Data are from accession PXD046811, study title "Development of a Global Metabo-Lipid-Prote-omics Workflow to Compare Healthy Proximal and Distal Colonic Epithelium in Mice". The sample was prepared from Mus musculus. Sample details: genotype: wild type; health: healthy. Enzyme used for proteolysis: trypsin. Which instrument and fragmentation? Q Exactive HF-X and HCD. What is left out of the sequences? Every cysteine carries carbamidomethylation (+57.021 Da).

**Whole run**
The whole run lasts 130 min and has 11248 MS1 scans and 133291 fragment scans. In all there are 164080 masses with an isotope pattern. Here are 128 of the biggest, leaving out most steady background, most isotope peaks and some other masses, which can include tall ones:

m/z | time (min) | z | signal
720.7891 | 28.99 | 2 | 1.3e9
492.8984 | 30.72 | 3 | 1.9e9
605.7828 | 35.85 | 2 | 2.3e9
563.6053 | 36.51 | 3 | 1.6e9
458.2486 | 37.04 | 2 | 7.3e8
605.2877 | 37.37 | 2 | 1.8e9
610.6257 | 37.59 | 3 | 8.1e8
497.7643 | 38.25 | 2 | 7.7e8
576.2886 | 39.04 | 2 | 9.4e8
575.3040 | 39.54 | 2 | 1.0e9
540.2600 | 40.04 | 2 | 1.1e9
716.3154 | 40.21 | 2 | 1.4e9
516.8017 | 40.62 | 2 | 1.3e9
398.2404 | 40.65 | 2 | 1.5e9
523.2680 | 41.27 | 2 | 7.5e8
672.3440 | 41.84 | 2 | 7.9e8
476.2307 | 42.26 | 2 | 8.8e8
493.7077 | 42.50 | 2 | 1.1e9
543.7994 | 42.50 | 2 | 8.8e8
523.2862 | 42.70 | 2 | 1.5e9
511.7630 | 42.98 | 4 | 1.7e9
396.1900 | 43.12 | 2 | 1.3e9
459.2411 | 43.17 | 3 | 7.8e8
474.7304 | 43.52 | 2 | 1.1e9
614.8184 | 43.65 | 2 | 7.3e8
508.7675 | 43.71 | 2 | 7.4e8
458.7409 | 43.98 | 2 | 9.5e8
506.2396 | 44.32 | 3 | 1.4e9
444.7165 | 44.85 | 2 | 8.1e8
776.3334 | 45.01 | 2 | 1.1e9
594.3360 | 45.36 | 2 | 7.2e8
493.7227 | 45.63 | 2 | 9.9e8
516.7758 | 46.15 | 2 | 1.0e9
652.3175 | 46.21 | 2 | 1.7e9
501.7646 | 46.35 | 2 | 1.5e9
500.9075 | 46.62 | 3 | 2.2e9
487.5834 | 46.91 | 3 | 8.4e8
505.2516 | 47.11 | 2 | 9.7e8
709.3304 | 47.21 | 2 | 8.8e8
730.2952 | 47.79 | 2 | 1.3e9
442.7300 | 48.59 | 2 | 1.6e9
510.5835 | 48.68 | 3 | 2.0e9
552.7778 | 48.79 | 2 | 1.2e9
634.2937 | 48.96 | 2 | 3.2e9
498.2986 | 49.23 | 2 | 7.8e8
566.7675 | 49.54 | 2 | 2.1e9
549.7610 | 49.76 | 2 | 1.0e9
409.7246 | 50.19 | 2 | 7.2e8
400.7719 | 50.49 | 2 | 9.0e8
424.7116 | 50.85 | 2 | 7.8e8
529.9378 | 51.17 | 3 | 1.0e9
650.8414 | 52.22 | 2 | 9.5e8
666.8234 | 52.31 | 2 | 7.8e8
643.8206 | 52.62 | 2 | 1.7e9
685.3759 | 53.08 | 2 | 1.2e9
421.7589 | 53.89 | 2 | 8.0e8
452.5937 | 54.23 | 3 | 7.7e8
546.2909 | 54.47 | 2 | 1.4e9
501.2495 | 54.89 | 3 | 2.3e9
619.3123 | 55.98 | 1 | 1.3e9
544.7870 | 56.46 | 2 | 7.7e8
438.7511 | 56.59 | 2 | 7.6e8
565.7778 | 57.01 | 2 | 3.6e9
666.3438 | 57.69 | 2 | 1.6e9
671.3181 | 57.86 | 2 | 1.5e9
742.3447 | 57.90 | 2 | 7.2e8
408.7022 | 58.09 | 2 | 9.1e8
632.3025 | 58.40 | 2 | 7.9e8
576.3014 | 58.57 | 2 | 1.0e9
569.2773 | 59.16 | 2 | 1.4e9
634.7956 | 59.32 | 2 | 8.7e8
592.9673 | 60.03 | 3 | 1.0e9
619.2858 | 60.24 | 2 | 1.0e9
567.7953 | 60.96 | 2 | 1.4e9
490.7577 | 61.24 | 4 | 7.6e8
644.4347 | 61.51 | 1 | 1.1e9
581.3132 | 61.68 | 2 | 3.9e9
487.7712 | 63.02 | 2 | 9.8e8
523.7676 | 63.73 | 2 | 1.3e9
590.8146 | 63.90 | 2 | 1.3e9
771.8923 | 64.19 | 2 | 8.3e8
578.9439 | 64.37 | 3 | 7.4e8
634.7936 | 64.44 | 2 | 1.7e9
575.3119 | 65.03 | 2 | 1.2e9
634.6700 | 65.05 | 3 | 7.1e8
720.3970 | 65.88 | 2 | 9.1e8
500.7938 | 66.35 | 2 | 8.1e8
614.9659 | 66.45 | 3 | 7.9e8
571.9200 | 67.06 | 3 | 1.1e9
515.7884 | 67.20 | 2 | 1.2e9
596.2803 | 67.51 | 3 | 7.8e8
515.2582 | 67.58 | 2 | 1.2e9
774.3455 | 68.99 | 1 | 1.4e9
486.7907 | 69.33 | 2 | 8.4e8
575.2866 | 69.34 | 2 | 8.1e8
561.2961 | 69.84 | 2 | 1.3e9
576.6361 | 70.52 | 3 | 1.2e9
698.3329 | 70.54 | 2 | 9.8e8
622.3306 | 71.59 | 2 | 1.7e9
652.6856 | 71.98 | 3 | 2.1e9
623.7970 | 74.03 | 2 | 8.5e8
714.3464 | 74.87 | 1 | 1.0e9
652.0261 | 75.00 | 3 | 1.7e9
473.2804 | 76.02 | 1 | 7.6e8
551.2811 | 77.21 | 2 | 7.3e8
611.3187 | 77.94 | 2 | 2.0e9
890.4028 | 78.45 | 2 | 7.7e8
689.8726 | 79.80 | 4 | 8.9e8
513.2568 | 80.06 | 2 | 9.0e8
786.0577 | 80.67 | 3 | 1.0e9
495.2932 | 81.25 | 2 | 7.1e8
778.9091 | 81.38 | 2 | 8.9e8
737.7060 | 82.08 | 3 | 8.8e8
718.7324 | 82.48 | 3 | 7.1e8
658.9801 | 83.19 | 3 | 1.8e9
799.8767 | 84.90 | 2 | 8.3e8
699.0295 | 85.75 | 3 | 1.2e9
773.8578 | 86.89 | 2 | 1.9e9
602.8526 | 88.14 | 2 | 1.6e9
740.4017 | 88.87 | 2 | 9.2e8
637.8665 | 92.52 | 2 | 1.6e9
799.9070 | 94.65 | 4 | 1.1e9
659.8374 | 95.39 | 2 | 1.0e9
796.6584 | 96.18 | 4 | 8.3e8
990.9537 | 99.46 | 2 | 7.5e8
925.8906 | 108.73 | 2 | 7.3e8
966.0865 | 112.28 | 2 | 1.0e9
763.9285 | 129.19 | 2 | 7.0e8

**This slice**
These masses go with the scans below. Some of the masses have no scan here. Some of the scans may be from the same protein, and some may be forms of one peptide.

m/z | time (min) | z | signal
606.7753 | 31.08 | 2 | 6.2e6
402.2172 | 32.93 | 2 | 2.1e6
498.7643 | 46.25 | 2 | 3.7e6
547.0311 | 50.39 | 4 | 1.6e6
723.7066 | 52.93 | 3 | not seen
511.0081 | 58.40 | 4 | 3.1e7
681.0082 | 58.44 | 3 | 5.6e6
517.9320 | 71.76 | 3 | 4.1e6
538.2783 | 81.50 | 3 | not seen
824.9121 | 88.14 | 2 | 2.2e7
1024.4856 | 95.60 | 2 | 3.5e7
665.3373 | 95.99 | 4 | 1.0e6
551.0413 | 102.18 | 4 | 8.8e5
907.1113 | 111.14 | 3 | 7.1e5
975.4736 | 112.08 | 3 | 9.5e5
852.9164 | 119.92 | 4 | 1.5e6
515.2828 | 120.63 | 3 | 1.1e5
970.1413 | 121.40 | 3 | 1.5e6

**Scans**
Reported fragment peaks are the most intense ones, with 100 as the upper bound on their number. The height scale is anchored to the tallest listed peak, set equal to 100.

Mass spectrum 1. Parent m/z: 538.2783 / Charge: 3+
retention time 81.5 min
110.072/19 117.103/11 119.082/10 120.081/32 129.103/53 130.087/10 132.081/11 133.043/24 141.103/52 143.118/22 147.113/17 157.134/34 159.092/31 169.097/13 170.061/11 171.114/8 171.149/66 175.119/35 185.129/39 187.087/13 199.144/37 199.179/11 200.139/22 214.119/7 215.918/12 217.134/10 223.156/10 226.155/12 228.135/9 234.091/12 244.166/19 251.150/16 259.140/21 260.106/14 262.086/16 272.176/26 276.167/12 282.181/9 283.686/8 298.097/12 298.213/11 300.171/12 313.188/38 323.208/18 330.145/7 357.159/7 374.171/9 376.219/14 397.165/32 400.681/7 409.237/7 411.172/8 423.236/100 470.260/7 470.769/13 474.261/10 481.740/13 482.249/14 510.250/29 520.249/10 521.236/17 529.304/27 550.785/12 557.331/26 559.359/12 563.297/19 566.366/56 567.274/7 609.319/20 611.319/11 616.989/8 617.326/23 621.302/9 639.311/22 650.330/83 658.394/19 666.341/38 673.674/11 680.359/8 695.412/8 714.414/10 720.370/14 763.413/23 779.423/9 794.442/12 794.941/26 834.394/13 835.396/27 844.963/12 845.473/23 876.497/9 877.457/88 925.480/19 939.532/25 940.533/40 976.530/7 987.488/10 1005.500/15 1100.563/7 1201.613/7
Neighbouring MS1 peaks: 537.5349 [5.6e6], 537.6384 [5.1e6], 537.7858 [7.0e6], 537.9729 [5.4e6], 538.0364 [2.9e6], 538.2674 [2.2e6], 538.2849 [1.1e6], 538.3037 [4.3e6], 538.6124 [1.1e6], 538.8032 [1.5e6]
Peptide call: VCHLVGINVTD[Dehydrated]FTR (45%); else VCHLVGINVT[Dehydrated]DFTR (30%)
Same sequence; the site is what is uncertain.
Labelled peaks, taking the likeliest candidate: 175.119 y1, 276.167 y2, 423.236 y3, 520.249 y4, 621.302 y5, 720.370 y6, 260.106 b2, 397.165 b3, 510.250 b4, 609.319 b5, 666.341 b6, 779.423 b7, 259.140 y2-17, 987.488 y9-17, 110.072 Imm-H, 120.081 Imm-F, 133.043 Imm-C(cam)

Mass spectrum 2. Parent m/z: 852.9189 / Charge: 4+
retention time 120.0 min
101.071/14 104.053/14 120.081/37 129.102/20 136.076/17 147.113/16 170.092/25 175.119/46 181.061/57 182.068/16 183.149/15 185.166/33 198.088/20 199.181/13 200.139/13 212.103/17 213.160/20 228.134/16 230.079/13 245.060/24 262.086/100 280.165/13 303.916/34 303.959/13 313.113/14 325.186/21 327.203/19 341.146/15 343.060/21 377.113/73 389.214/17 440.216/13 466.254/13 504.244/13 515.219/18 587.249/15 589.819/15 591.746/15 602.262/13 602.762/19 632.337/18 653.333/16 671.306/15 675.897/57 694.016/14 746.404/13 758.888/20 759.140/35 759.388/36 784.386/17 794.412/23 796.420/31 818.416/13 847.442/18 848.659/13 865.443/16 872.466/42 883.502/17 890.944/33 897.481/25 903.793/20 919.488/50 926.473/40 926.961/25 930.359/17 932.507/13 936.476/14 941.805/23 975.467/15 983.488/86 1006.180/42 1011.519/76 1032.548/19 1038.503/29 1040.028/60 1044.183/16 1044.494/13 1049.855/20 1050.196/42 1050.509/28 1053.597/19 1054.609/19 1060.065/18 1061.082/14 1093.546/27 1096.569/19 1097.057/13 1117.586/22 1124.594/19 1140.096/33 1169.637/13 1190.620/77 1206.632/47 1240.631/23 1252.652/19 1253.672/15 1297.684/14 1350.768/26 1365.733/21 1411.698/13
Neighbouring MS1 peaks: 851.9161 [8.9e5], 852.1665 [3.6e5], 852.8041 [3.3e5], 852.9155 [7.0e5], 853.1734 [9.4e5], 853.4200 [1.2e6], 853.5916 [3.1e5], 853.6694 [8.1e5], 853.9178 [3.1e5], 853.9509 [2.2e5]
Peptide call: NM[Oxidation]DPLNDNVTSLLNASSDKFVADLWKDVDR (99%)
Labelled peaks: 175.119 y1, 389.214 y3, 504.244 y4, 632.337 y5, 818.416 y6, 466.254 y7^2, 746.404 y12^2, 847.442 y14^2, 890.944 y15^2, 926.473 y16^2, 983.488 y17^2, 1040.028 y18^2, 1096.569 y19^2, 1140.096 y20^2, 1190.620 y21^2, 1411.698 y25^2, 1011.519 y27^3, 758.888 y27^4, 1049.855 y28^3, 262.086 b2, 377.113 b3, 587.249 b5, 930.359 b8, 198.088 b2-64, 245.060 b2-17, 313.113 b3-64, 848.659 precursor-17^4, 325.186 internal PLN, 440.216 internal DPLN, 104.053 Imm-M, 120.081 Imm-F, 759.140 y27^4 13C, 759.388 y27^4 13C2, 1050.196 y28^3 13C
Looks chimeric with: NPELQNLLLDDFFK, 2+, precursor 853.44. Ions: 147.113 y1, 212.103 b2, 341.146 b3, 671.306 y5, 784.386 y6, 1124.594 y9, 1252.652 y10

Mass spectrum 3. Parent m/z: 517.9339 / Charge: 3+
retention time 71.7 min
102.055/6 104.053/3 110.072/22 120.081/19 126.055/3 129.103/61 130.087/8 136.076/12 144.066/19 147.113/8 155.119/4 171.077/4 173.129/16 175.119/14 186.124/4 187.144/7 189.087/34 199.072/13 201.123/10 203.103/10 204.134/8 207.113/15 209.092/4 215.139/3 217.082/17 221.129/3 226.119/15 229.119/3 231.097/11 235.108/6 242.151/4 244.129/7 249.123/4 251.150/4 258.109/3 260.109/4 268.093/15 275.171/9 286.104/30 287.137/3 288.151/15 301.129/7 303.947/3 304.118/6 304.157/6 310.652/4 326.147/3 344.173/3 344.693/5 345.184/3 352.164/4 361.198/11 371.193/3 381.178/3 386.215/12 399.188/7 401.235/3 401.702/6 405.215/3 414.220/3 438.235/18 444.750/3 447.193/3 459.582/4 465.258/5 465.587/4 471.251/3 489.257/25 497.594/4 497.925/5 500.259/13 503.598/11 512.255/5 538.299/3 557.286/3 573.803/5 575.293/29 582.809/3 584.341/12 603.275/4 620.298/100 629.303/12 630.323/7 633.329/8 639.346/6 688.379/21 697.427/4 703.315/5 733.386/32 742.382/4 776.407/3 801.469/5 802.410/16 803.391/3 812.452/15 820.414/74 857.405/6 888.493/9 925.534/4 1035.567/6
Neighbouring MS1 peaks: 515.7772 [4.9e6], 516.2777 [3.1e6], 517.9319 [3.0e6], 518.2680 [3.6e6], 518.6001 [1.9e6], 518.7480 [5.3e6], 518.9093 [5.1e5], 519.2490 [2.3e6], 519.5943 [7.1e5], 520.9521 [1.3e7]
Peptide call: DK[Carbamyl]TEFSIIHYAGK (85%)
Labelled peaks: 147.113 y1, 204.134 y2, 275.171 y3, 438.235 y4, 575.293 y5, 288.151 y5^2, 688.379 y6, 344.693 y6^2, 801.469 y7, 401.235 y7^2, 888.493 y8, 444.750 y8^2, 1035.567 y9, 582.809 y10^2, 633.329 y11^2, 287.137 b2, 489.257 b8^2, 129.103 y1-18, 130.087 y1-17, 186.124 y2-18, 573.803 y10-18^2, 512.255 precursor-17^3, 102.055 Imm-E, 110.072 Imm-H, 120.081 Imm-F, 136.076 Imm-Y

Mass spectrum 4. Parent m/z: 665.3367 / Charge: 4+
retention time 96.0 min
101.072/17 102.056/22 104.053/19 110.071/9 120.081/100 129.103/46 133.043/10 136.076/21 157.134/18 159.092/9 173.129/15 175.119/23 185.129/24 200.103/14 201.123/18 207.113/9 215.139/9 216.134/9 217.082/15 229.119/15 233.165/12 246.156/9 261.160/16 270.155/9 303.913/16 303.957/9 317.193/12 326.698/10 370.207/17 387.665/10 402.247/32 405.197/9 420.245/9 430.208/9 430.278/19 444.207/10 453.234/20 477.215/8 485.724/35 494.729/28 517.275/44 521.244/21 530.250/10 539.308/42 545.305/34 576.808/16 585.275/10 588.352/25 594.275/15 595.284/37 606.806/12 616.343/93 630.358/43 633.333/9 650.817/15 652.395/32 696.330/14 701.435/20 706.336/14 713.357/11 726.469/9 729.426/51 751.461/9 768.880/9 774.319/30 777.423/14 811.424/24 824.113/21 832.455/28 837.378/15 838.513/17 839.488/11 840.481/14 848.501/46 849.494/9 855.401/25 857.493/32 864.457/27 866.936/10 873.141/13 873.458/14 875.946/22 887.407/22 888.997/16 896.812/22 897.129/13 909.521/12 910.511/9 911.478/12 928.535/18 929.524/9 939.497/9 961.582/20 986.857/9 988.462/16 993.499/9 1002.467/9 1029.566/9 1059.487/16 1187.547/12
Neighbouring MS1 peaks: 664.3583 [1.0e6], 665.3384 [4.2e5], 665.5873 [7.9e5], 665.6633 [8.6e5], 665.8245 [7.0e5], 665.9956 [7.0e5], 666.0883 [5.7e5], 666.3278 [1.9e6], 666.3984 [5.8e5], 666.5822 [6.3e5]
Peptide call: FSKVEDMAELT[Dehydrated]CLNEASVLHNLR (80%)
Labelled peaks: 175.119 y1, 402.247 y3, 539.308 y4, 270.155 y4^2, 652.395 y5, 326.698 y5^2, 751.461 y6, 909.521 y8, 576.808 y10^2, 713.357 y12^2, 811.424 y14^2, 875.946 y15^2, 911.478 y16^2, 606.806 y21^4, 706.336 b6, 837.378 b7, 866.936 y15-18^2, 207.113 a2, 102.056 Imm-E, 104.053 Imm-M, 110.071 Imm-H, 120.081 Imm-F, 133.043 Imm-C(cam)

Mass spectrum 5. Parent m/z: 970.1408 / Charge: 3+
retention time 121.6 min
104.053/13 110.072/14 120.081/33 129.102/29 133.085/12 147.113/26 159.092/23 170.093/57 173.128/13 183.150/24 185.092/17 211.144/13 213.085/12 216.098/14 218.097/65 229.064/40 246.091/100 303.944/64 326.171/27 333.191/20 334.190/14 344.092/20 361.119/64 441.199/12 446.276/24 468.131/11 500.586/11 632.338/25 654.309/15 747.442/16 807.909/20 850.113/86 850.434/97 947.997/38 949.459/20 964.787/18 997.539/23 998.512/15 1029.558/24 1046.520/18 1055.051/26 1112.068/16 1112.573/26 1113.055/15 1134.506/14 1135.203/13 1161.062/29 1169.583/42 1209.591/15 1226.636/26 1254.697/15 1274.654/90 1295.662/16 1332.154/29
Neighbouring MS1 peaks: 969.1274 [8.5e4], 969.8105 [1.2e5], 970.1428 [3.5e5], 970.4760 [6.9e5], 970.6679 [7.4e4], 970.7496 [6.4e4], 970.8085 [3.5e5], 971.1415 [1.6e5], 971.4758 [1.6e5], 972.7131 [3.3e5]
Peptide call: NMDPLNDN[Deamidated]VTSLLNASSDKFVADLWK (55%); else NMDPLN[Deamidated]DNVTSLLNASSDKFVADLWK (35%)
Same sequence; the site is what is uncertain.
Labelled peaks, taking the likeliest candidate: 147.113 y1, 333.191 y2, 446.276 y3, 632.338 y5, 1295.662 y11, 947.997 y17^2, 997.539 y18^2, 1055.051 y19^2, 1112.573 y20^2, 1169.583 y21^2, 1274.654 y23^2, 1332.154 y24^2, 246.091 b2, 361.119 b3, 129.102 y1-18, 1046.520 y19-17^2, 1161.062 y21-17^2, 229.064 b2-17, 344.092 b3-17, 218.097 a2, 183.150 internal PL-28, 185.092 internal DP-28, 211.144 internal PL, 213.085 internal DP, 326.171 internal DPL, 654.309 internal PLNDN[Deamidated]V, 104.053 Imm-M, 120.081 Imm-F, 159.092 Imm-W

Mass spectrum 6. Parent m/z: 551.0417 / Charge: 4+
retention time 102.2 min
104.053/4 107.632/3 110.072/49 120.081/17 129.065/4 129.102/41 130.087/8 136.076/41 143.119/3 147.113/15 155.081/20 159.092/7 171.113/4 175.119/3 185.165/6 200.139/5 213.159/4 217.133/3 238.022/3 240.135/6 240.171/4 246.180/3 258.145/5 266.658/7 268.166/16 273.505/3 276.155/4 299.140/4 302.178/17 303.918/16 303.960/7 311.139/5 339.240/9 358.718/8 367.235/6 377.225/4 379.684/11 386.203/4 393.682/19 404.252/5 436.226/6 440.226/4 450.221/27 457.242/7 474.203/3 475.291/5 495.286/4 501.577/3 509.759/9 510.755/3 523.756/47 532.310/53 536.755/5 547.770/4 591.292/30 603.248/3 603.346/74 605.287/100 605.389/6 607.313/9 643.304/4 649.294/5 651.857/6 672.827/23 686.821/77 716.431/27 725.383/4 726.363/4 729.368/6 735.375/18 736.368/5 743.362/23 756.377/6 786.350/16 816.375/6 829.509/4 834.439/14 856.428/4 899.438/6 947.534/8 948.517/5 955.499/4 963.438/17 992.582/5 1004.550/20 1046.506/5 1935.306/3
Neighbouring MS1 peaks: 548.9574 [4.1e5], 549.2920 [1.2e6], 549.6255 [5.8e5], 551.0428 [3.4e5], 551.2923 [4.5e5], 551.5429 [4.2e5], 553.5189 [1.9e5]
Peptide call: DERTFHIFYYLLAGAKEK (99%)
Labelled peaks: 147.113 y1, 276.155 y2, 404.252 y3, 475.291 y4, 532.310 y5, 266.658 y5^2, 603.346 y6, 302.178 y6^2, 716.431 y7, 358.718 y7^2, 829.509 y8, 992.582 y9, 651.857 y11^2, 649.294 b5, 786.350 b6, 393.682 b6^2, 899.438 b7, 450.221 b7^2, 1046.506 b8, 523.756 b8^2, 605.287 b9^2, 686.821 b10^2, 743.362 b11^2, 129.102 y1-18, 130.087 y1-17, 258.145 y2-18, 129.065 internal AG, 200.139 internal AK, 311.139 internal FY, 386.203 internal GAKE, 474.203 internal FYY, 110.072 Imm-H, 120.081 Imm-F, 136.076 Imm-Y

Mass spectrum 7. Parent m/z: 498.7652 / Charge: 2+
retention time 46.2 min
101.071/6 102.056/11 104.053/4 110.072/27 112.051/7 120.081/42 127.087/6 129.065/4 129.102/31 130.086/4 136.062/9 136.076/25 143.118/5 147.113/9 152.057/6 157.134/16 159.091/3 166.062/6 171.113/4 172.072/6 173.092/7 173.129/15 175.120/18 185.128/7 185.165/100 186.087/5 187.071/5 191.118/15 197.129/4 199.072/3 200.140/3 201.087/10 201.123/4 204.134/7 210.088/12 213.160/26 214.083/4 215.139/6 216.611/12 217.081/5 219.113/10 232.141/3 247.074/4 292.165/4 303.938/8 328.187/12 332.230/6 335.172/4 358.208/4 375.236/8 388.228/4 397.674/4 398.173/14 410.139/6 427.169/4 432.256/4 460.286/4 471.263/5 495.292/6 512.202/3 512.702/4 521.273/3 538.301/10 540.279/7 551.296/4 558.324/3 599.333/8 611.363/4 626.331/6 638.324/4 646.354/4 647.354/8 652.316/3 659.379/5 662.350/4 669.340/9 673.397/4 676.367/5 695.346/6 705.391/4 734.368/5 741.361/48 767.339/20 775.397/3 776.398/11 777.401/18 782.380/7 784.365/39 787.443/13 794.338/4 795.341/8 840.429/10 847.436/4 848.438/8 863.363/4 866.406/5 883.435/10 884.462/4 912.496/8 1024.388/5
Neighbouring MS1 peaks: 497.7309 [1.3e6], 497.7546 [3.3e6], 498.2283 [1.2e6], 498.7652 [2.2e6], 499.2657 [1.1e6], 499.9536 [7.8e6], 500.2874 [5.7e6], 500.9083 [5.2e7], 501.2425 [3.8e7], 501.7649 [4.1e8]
Peptide call: IVDMYK[Carbamyl]GK (90%)
Labelled peaks: 147.113 y1, 204.134 y2, 375.236 y3, 538.301 y4, 669.340 y5, 335.172 y5^2, 784.365 y6, 883.435 y7, 213.160 b2, 328.187 b3, 129.102 y1-18, 130.086 y1-17, 358.208 y3-17, 521.273 y4-17, 652.316 y5-17, 767.339 y6-17, 866.406 y7-17, 185.165 a2, 410.139 internal DMY, 104.053 Imm-M, 136.076 Imm-Y

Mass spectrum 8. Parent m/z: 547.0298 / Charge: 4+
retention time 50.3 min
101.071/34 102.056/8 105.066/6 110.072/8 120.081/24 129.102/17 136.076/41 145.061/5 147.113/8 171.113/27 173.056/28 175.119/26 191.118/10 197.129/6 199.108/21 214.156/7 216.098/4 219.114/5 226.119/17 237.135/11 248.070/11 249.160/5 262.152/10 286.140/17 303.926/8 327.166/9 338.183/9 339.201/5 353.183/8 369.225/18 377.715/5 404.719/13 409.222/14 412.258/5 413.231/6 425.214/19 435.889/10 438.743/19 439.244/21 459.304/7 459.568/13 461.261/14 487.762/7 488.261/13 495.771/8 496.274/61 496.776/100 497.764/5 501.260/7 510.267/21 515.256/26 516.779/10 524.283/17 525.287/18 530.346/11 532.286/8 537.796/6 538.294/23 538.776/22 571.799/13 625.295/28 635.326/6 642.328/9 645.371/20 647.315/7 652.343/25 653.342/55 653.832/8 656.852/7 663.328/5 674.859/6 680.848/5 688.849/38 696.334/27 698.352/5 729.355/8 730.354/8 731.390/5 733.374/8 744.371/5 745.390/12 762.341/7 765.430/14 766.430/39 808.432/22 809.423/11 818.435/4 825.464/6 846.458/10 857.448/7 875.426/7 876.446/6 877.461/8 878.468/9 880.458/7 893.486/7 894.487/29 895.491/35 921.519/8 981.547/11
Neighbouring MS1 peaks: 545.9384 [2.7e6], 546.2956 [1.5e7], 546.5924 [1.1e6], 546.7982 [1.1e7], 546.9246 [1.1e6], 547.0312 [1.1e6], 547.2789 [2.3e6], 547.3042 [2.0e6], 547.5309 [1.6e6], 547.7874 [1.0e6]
Peptide call: KRHEM[Oxidation]PPHIYAIADTAYR (99%)
Labelled peaks: 175.119 y1, 338.183 y2, 409.222 y3, 510.267 y4, 625.295 y5, 696.334 y6, 809.423 y7, 880.458 y8, 515.256 b8^2, 571.799 b9^2, 435.889 b10^3, 688.849 b11^2, 459.568 b11^3, 745.390 b12^2, 875.426 b7-17, 102.056 Imm-E, 110.072 Imm-H, 136.076 Imm-Y
Looks chimeric with: TPQIQVYSR, 2+, precursor 546.30. Ions: 199.108 b2, 262.152 y2, 327.166 b3, 425.214 y3, 524.283 y4, 652.343 y5, 765.430 y6, 893.486 y7

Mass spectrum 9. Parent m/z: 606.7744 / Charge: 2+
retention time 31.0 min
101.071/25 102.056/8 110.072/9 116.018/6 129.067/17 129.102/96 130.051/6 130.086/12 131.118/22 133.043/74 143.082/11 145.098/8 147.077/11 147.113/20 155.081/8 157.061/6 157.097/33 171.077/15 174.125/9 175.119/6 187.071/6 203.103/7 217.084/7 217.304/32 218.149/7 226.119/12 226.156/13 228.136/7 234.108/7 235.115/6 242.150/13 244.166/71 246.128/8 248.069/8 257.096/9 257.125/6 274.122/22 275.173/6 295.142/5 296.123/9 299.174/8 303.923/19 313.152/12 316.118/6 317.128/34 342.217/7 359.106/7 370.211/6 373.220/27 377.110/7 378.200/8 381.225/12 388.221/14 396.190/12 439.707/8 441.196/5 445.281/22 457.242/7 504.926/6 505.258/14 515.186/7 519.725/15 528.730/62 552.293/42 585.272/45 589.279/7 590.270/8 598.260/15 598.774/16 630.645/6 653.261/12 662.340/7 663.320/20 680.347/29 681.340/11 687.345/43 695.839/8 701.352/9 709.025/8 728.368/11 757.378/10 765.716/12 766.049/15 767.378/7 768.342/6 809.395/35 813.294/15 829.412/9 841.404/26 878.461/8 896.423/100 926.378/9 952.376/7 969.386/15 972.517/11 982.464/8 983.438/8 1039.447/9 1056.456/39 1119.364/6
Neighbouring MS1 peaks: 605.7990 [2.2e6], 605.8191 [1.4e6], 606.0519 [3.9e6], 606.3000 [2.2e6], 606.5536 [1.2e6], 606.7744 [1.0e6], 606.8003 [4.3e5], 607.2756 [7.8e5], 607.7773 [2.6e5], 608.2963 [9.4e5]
Peptide call: [Carbamyl]-LCSEQGNHPK (90%)
Labelled peaks: 147.113 y1, 244.166 y2, 381.225 y3, 552.293 y5, 680.347 y6, 809.395 y7, 896.423 y8, 1056.456 y9, 528.730 y9^2, 157.097 b1, 317.128 b2, 969.386 b8, 130.086 y1-17, 226.156 y2-18, 663.320 y6-17, 396.190 y7-18^2, 439.707 y8-18^2, 519.725 y9-18^2, 129.102 a1, 598.260 precursor-17^2, 217.084 internal SE, 248.069 internal CS, 101.071 Imm-Q, 102.056 Imm-E, 110.072 Imm-H, 133.043 Imm-C(cam)

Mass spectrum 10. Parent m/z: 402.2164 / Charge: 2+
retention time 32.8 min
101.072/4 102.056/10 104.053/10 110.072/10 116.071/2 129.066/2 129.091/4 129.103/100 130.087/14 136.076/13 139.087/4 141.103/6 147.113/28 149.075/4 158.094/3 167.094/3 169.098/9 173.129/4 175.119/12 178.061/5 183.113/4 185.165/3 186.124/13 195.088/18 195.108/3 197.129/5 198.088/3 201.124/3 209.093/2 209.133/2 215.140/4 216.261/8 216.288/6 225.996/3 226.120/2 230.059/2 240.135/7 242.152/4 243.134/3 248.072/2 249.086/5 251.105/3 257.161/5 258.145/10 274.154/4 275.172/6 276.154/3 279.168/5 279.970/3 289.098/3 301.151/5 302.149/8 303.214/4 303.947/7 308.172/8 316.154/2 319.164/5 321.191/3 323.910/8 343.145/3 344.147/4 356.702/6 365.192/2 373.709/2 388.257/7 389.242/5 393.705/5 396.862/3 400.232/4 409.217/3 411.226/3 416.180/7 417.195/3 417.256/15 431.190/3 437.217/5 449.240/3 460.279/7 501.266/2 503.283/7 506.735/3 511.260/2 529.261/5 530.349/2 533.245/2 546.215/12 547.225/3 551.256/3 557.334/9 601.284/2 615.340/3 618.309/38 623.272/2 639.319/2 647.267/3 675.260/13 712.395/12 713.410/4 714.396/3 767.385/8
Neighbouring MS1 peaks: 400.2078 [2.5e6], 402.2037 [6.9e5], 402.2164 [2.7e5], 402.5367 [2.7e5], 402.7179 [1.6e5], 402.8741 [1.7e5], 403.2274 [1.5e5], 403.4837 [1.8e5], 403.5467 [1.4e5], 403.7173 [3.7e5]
Peptide call: GKDDIQK (99%)
Labelled peaks: 147.113 y1, 275.172 y2, 388.257 y3, 503.283 y4, 618.309 y5, 373.709 y6^2, 186.124 b2, 301.151 b3, 416.180 b4, 529.261 b5, 129.103 y1-18, 130.087 y1-17, 257.161 y2-18, 258.145 y2-17, 601.284 y5-17, 365.192 y6-17^2, 169.098 b2-17, 639.319 b6-18, 501.266 a5, 393.705 precursor-17^2, 344.147 internal DDI, 101.072 Imm-Q

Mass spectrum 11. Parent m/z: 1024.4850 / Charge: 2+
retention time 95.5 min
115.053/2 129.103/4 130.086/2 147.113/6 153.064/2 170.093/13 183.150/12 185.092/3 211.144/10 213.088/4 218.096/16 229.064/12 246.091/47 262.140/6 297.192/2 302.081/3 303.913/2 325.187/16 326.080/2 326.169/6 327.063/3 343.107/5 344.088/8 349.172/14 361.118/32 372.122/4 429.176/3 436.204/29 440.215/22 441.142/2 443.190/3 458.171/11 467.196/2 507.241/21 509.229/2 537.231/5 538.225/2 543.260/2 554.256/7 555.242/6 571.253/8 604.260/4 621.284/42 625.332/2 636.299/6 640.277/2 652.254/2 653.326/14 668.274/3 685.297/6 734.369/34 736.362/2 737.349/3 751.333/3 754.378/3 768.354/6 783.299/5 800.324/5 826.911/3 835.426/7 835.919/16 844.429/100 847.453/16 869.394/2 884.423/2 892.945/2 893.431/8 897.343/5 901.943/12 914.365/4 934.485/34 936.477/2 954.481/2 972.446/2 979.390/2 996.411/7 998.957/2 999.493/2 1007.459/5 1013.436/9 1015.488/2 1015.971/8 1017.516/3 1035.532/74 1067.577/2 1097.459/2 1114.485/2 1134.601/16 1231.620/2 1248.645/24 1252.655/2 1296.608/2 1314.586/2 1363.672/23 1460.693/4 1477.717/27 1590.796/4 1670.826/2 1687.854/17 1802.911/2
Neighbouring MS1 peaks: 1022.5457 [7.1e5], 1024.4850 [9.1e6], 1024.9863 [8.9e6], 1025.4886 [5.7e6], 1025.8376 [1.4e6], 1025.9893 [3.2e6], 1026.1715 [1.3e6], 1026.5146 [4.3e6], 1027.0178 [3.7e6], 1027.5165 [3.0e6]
Peptide call: NMDPLNDNVTSLLNASSDK (99%)
Labelled peaks: 147.113 y1, 262.140 y2, 349.172 y3, 436.204 y4, 507.241 y5, 621.284 y6, 734.369 y7, 847.453 y8, 934.485 y9, 1035.532 y10, 1134.601 y11, 1248.645 y12, 1363.672 y13, 1477.717 y14, 1590.796 y15, 1687.854 y16, 844.429 y16^2, 901.943 y17^2, 246.091 b2, 361.118 b3, 458.171 b4, 571.253 b5, 685.297 b6, 800.324 b7, 914.365 b8, 1013.436 b9, 1114.485 b10, 129.103 y1-18, 130.086 y1-17, 604.260 y6-17, 1017.516 y10-18, 1231.620 y12-17, 1460.693 y14-17, 1670.826 y16-17, 835.426 y16-18^2, 835.919 y16-17^2, 892.945 y17-18^2, 893.431 y17-17^2, 229.064 b2-17, 343.107 b3-18, 344.088 b3-17, 441.142 b4-17, 668.274 b6-17, 783.299 b7-17, 897.343 b8-17, 996.411 b9-17, 1097.459 b10-17, 218.096 a2, 543.260 a5, 1015.488 precursor-18^2, 1015.971 precursor-17^2, 183.150 internal PL-28, 185.092 internal DP-28, 211.144 internal PL, 213.088 internal DP, 325.187 internal PLN, 326.169 internal DPL, 440.215 internal DPLN, 443.190 internal NDNV, 554.256 internal PLNDN, 653.326 internal PLNDNV

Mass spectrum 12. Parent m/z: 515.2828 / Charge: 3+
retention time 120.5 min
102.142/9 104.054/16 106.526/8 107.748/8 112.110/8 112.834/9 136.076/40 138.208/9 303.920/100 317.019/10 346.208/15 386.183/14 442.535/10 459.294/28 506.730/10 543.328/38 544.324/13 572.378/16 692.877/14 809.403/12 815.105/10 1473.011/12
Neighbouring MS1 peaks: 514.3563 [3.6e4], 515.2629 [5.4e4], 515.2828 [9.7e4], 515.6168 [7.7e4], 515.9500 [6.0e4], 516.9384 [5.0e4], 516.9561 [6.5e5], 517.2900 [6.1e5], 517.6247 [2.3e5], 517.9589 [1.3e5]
Peptide call: TFHIFYYLLAGAK (90%)
Labelled peaks: 346.208 y4, 459.294 y5, 572.378 y6, 386.183 b3, 809.403 b6, 136.076 Imm-Y

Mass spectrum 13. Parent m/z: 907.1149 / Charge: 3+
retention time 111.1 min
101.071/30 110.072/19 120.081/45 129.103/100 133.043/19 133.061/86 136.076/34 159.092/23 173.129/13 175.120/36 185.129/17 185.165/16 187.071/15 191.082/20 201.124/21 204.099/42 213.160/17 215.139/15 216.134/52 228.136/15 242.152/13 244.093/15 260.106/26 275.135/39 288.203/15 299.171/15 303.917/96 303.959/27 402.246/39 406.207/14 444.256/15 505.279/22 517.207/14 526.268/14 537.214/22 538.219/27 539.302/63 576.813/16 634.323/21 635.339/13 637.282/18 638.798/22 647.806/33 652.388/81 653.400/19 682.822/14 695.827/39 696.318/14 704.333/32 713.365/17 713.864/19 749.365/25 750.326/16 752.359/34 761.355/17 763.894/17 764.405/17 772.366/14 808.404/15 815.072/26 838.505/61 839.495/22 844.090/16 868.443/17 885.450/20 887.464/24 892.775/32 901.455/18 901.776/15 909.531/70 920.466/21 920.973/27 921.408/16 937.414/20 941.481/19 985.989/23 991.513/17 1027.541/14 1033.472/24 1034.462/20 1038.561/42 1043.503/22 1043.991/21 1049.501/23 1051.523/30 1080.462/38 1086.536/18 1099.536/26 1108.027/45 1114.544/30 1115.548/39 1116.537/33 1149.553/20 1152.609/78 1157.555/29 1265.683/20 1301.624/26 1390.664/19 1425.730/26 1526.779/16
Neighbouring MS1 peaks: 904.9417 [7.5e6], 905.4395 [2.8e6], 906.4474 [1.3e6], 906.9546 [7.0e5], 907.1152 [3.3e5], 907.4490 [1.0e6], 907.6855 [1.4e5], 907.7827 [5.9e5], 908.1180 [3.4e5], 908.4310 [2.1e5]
Peptide call: [Carbamyl]-FSKVEDMAELTCLNEASVLHNLR (80%)
Labelled peaks: 175.120 y1, 288.203 y2, 402.246 y3, 539.302 y4, 652.388 y5, 838.505 y7, 909.531 y8, 1038.561 y9, 1152.609 y10, 576.813 y10^2, 1265.683 y11, 1425.730 y12, 713.365 y12^2, 1526.779 y13, 763.894 y13^2, 920.466 y16^2, 985.989 y17^2, 1043.503 y18^2, 1108.027 y19^2, 1157.555 y20^2, 191.082 b1, 406.207 b3, 505.279 b4, 634.323 b5, 1080.462 b9, 647.806 b11^2, 1034.462 b18^2, 1099.536 y19-17^2, 260.106 b2-18, 638.798 b11-18^2, 517.207 internal CLNE, 110.072 Imm-H, 120.081 Imm-F, 133.043 Imm-C(cam), 713.864 y12^2 13C, 920.973 y16^2 13C

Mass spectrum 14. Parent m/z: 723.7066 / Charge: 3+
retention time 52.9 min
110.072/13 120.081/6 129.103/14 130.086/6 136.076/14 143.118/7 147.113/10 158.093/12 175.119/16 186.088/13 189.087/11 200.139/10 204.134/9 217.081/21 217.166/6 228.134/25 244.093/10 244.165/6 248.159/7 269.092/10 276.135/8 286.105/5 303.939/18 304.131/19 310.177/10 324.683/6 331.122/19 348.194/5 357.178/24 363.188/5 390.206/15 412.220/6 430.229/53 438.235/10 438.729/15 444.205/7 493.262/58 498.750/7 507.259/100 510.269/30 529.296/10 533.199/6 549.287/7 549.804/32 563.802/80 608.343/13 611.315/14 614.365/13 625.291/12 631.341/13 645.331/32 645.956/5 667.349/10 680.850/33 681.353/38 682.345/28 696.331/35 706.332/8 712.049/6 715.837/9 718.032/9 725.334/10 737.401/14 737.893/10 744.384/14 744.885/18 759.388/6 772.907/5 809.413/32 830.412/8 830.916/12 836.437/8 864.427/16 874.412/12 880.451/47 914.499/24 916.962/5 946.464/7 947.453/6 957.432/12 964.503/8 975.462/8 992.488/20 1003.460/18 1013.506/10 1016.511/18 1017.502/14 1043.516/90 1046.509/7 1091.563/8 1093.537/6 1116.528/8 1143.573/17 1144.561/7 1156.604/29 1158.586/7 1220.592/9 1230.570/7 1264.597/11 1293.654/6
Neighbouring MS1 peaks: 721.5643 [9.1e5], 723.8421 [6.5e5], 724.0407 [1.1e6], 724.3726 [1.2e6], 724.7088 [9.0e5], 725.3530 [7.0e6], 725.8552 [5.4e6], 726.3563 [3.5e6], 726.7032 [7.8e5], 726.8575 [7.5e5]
Relative to scan 8, this peptide measures about 15.99 Da lighter. The peaks in common include that scan's y1, y4, y5, y6, y7 and y8. Moved by the same mass, divided by the ion's charge: that scan's b8^2 to 507.259, b9^2 to 563.802, b11^2 to 680.850, b12^2 to 737.401.
Peptide call: KRHEMPPHIYAIADTAYR (99%)
Labelled peaks: 175.119 y1, 510.269 y4, 625.291 y5, 696.331 y6, 809.413 y7, 880.451 y8, 1043.516 y9, 1156.604 y10, 1293.654 y11, 744.384 y13^2, 874.412 y15^2, 682.345 b5, 390.206 b6^2, 438.729 b7^2, 1013.506 b8, 507.259 b8^2, 563.802 b9^2, 645.331 b10^2, 680.850 b11^2, 737.401 b12^2, 772.907 b13^2, 830.412 b14^2, 158.093 y1-17, 498.750 b8-17^2, 718.032 precursor-17^3, 189.087 internal DT-28, 217.081 internal DT, 348.194 internal IYA, 110.072 Imm-H, 136.076 Imm-Y, 681.353 b11^2 13C, 744.885 y13^2 13C, 830.916 b14^2 13C

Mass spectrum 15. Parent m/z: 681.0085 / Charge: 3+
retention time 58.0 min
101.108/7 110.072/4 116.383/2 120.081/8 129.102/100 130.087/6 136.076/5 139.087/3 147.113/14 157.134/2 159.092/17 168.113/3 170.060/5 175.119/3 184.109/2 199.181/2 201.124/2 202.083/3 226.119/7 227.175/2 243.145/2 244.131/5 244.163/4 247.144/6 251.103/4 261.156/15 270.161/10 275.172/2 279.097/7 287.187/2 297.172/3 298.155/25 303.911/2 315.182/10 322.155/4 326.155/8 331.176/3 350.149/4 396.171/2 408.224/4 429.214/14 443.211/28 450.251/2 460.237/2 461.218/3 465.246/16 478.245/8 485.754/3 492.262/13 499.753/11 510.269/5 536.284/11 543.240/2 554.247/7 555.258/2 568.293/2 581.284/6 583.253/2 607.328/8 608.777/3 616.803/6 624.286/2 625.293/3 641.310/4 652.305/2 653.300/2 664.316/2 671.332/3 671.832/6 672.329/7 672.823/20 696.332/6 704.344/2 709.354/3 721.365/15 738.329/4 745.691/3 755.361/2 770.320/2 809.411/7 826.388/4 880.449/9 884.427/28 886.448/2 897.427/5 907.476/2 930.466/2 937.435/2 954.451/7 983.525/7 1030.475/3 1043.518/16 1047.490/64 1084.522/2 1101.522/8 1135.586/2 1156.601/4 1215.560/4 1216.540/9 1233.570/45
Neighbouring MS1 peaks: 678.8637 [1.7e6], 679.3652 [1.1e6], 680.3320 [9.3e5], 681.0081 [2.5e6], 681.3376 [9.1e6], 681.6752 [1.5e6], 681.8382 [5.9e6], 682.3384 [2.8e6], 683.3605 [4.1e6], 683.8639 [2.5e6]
Compared with scan 14, this peptide measures about 128.09 Da lighter. Recurring here: scan 14's y1, y4, y5, y6, y7, y8, y9 and y10. Shifted by that mass, divided by the ion's charge: scan 14's b5 to 554.247 (b4 here), b6^2 to 326.155 (b5^2 here), b8^2 to 443.211 (b7^2 here), b9^2 to 499.753 (b8^2 here), b10^2 to 581.284 (b9^2 here).
Peptide call: RHEMPPHIYAIADTAYR (99%)
Labelled peaks: 175.119 y1, 510.269 y4, 625.293 y5, 696.332 y6, 809.411 y7, 880.449 y8, 1043.518 y9, 1156.601 y10, 554.247 b4, 326.155 b5^2, 443.211 b7^2, 499.753 b8^2, 581.284 b9^2, 616.803 b10^2, 492.262 y4-18, 1215.560 b10-17, 110.072 Imm-H, 136.076 Imm-Y
Looks chimeric with: KWYYNAAGFNK, 2+, precursor 681.34. Ions: 147.113 y1, 261.156 y2, 315.182 b2, 408.224 y3, 465.246 y4, 478.245 b3, 536.284 y5, 641.310 b4, 721.365 y7, 826.388 b6, 884.427 y8, 897.427 b7, 954.451 b8, 1047.490 y9, 1101.522 b9, 1233.570 y10

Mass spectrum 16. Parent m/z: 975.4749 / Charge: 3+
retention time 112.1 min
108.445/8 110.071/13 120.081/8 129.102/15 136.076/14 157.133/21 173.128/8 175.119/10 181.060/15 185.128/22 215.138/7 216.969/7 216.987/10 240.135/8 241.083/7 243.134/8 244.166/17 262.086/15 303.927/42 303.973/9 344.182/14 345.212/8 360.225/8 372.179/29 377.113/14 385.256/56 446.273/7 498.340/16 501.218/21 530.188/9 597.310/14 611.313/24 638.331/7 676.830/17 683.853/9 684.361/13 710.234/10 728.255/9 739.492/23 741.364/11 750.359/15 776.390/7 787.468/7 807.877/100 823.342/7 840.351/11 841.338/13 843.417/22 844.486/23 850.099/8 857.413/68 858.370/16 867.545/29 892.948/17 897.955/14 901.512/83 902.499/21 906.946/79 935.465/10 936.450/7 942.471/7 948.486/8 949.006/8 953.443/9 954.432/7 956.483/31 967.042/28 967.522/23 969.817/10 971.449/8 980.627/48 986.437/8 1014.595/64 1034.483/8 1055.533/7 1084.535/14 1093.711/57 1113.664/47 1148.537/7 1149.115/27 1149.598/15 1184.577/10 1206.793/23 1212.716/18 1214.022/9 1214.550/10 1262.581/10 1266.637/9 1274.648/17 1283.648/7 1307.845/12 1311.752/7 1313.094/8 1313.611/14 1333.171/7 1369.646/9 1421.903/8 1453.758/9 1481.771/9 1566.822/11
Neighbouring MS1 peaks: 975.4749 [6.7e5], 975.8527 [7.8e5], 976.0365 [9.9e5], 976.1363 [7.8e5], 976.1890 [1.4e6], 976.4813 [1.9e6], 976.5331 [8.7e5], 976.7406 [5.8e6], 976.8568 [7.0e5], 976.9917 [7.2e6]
Relative to scan 2, the neutral mass is about 484.24 Da lighter. Recurring here: that scan's b2 and b3. Moved by the same mass, divided by the ion's charge: scan 2's y17^2 to 741.364 (y13^2 here), y20^2 to 897.955 (y16^2 here), y21^2 to 948.486 (y17^2 here), y27^3 to 850.099 (y23^3 here).
Peptide call: NM[Oxidation]DPLNDNVTSLLN[Deamidated]ASSDKFVADLWK (50%)
Labelled peaks: 446.273 y3, 683.853 y12^2, 741.364 y13^2, 897.955 y16^2, 948.486 y17^2, 1274.648 y23^2, 850.099 y23^3, 262.086 b2, 377.113 b3, 129.102 y1-18, 120.081 Imm-F, 684.361 y12^2 13C

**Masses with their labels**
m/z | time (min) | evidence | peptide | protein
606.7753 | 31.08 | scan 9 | [Carbamyl]-LCSEQGNHPK | Myh11
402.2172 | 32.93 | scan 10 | GKDDIQK | Myh11
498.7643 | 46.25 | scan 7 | IVDMYK[Carbamyl]GK | Myh11
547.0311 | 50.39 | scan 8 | KRHEM[Oxidation]PPHIYAIADTAYR | Myh11
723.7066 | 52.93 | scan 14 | KRHEMPPHIYAIADTAYR | Myh11
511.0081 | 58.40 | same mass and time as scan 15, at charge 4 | RHEMPPHIYAIADTAYR | Myh11
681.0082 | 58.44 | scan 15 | RHEMPPHIYAIADTAYR | Myh11
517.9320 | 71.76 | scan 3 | DK[Carbamyl]TEFSIIHYAGK | Myh11
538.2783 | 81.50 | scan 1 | VCHLVGINVTD[Dehydrated]FTR (only a guess) | Myh11, if the peptide is right
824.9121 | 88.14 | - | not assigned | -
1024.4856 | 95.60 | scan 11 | NMDPLNDNVTSLLNASSDK | Myh11
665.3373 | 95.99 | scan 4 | FSKVEDMAELT[Dehydrated]CLNEASVLHNLR (uncertain) | Myh11, if the peptide is right
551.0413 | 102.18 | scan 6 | DERTFHIFYYLLAGAKEK | Myh11
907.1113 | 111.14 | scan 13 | [Carbamyl]-FSKVEDMAELTCLNEASVLHNLR (uncertain) | Myh11, if the peptide is right
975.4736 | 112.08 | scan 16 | NM[Oxidation]DPLNDNVTSLLN[Deamidated]ASSDKFVADLWK (uncertain) | Myh11, if the peptide is right
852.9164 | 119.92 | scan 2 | NM[Oxidation]DPLNDNVTSLLNASSDKFVADLWKDVDR | Myh11
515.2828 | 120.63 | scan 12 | TFHIFYYLLAGAK | Myh11
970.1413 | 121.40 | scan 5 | NMDPLNDN[Deamidated]VTSLLNASSDKFVADLWK (site uncertain) | Myh11

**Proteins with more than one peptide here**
- Scans 2, 3, 5, 6, 7, 8, 9, 10, 11, 12, 14 and 15: 11 peptides of Myosin-11 (Myh11, O08638). These scans cover residues 72-78, 138-163, 277-294, 553-562, 571-583 and 595-624 of its 1972 residues. Scans 1, 4, 13 and 16 may belong here too.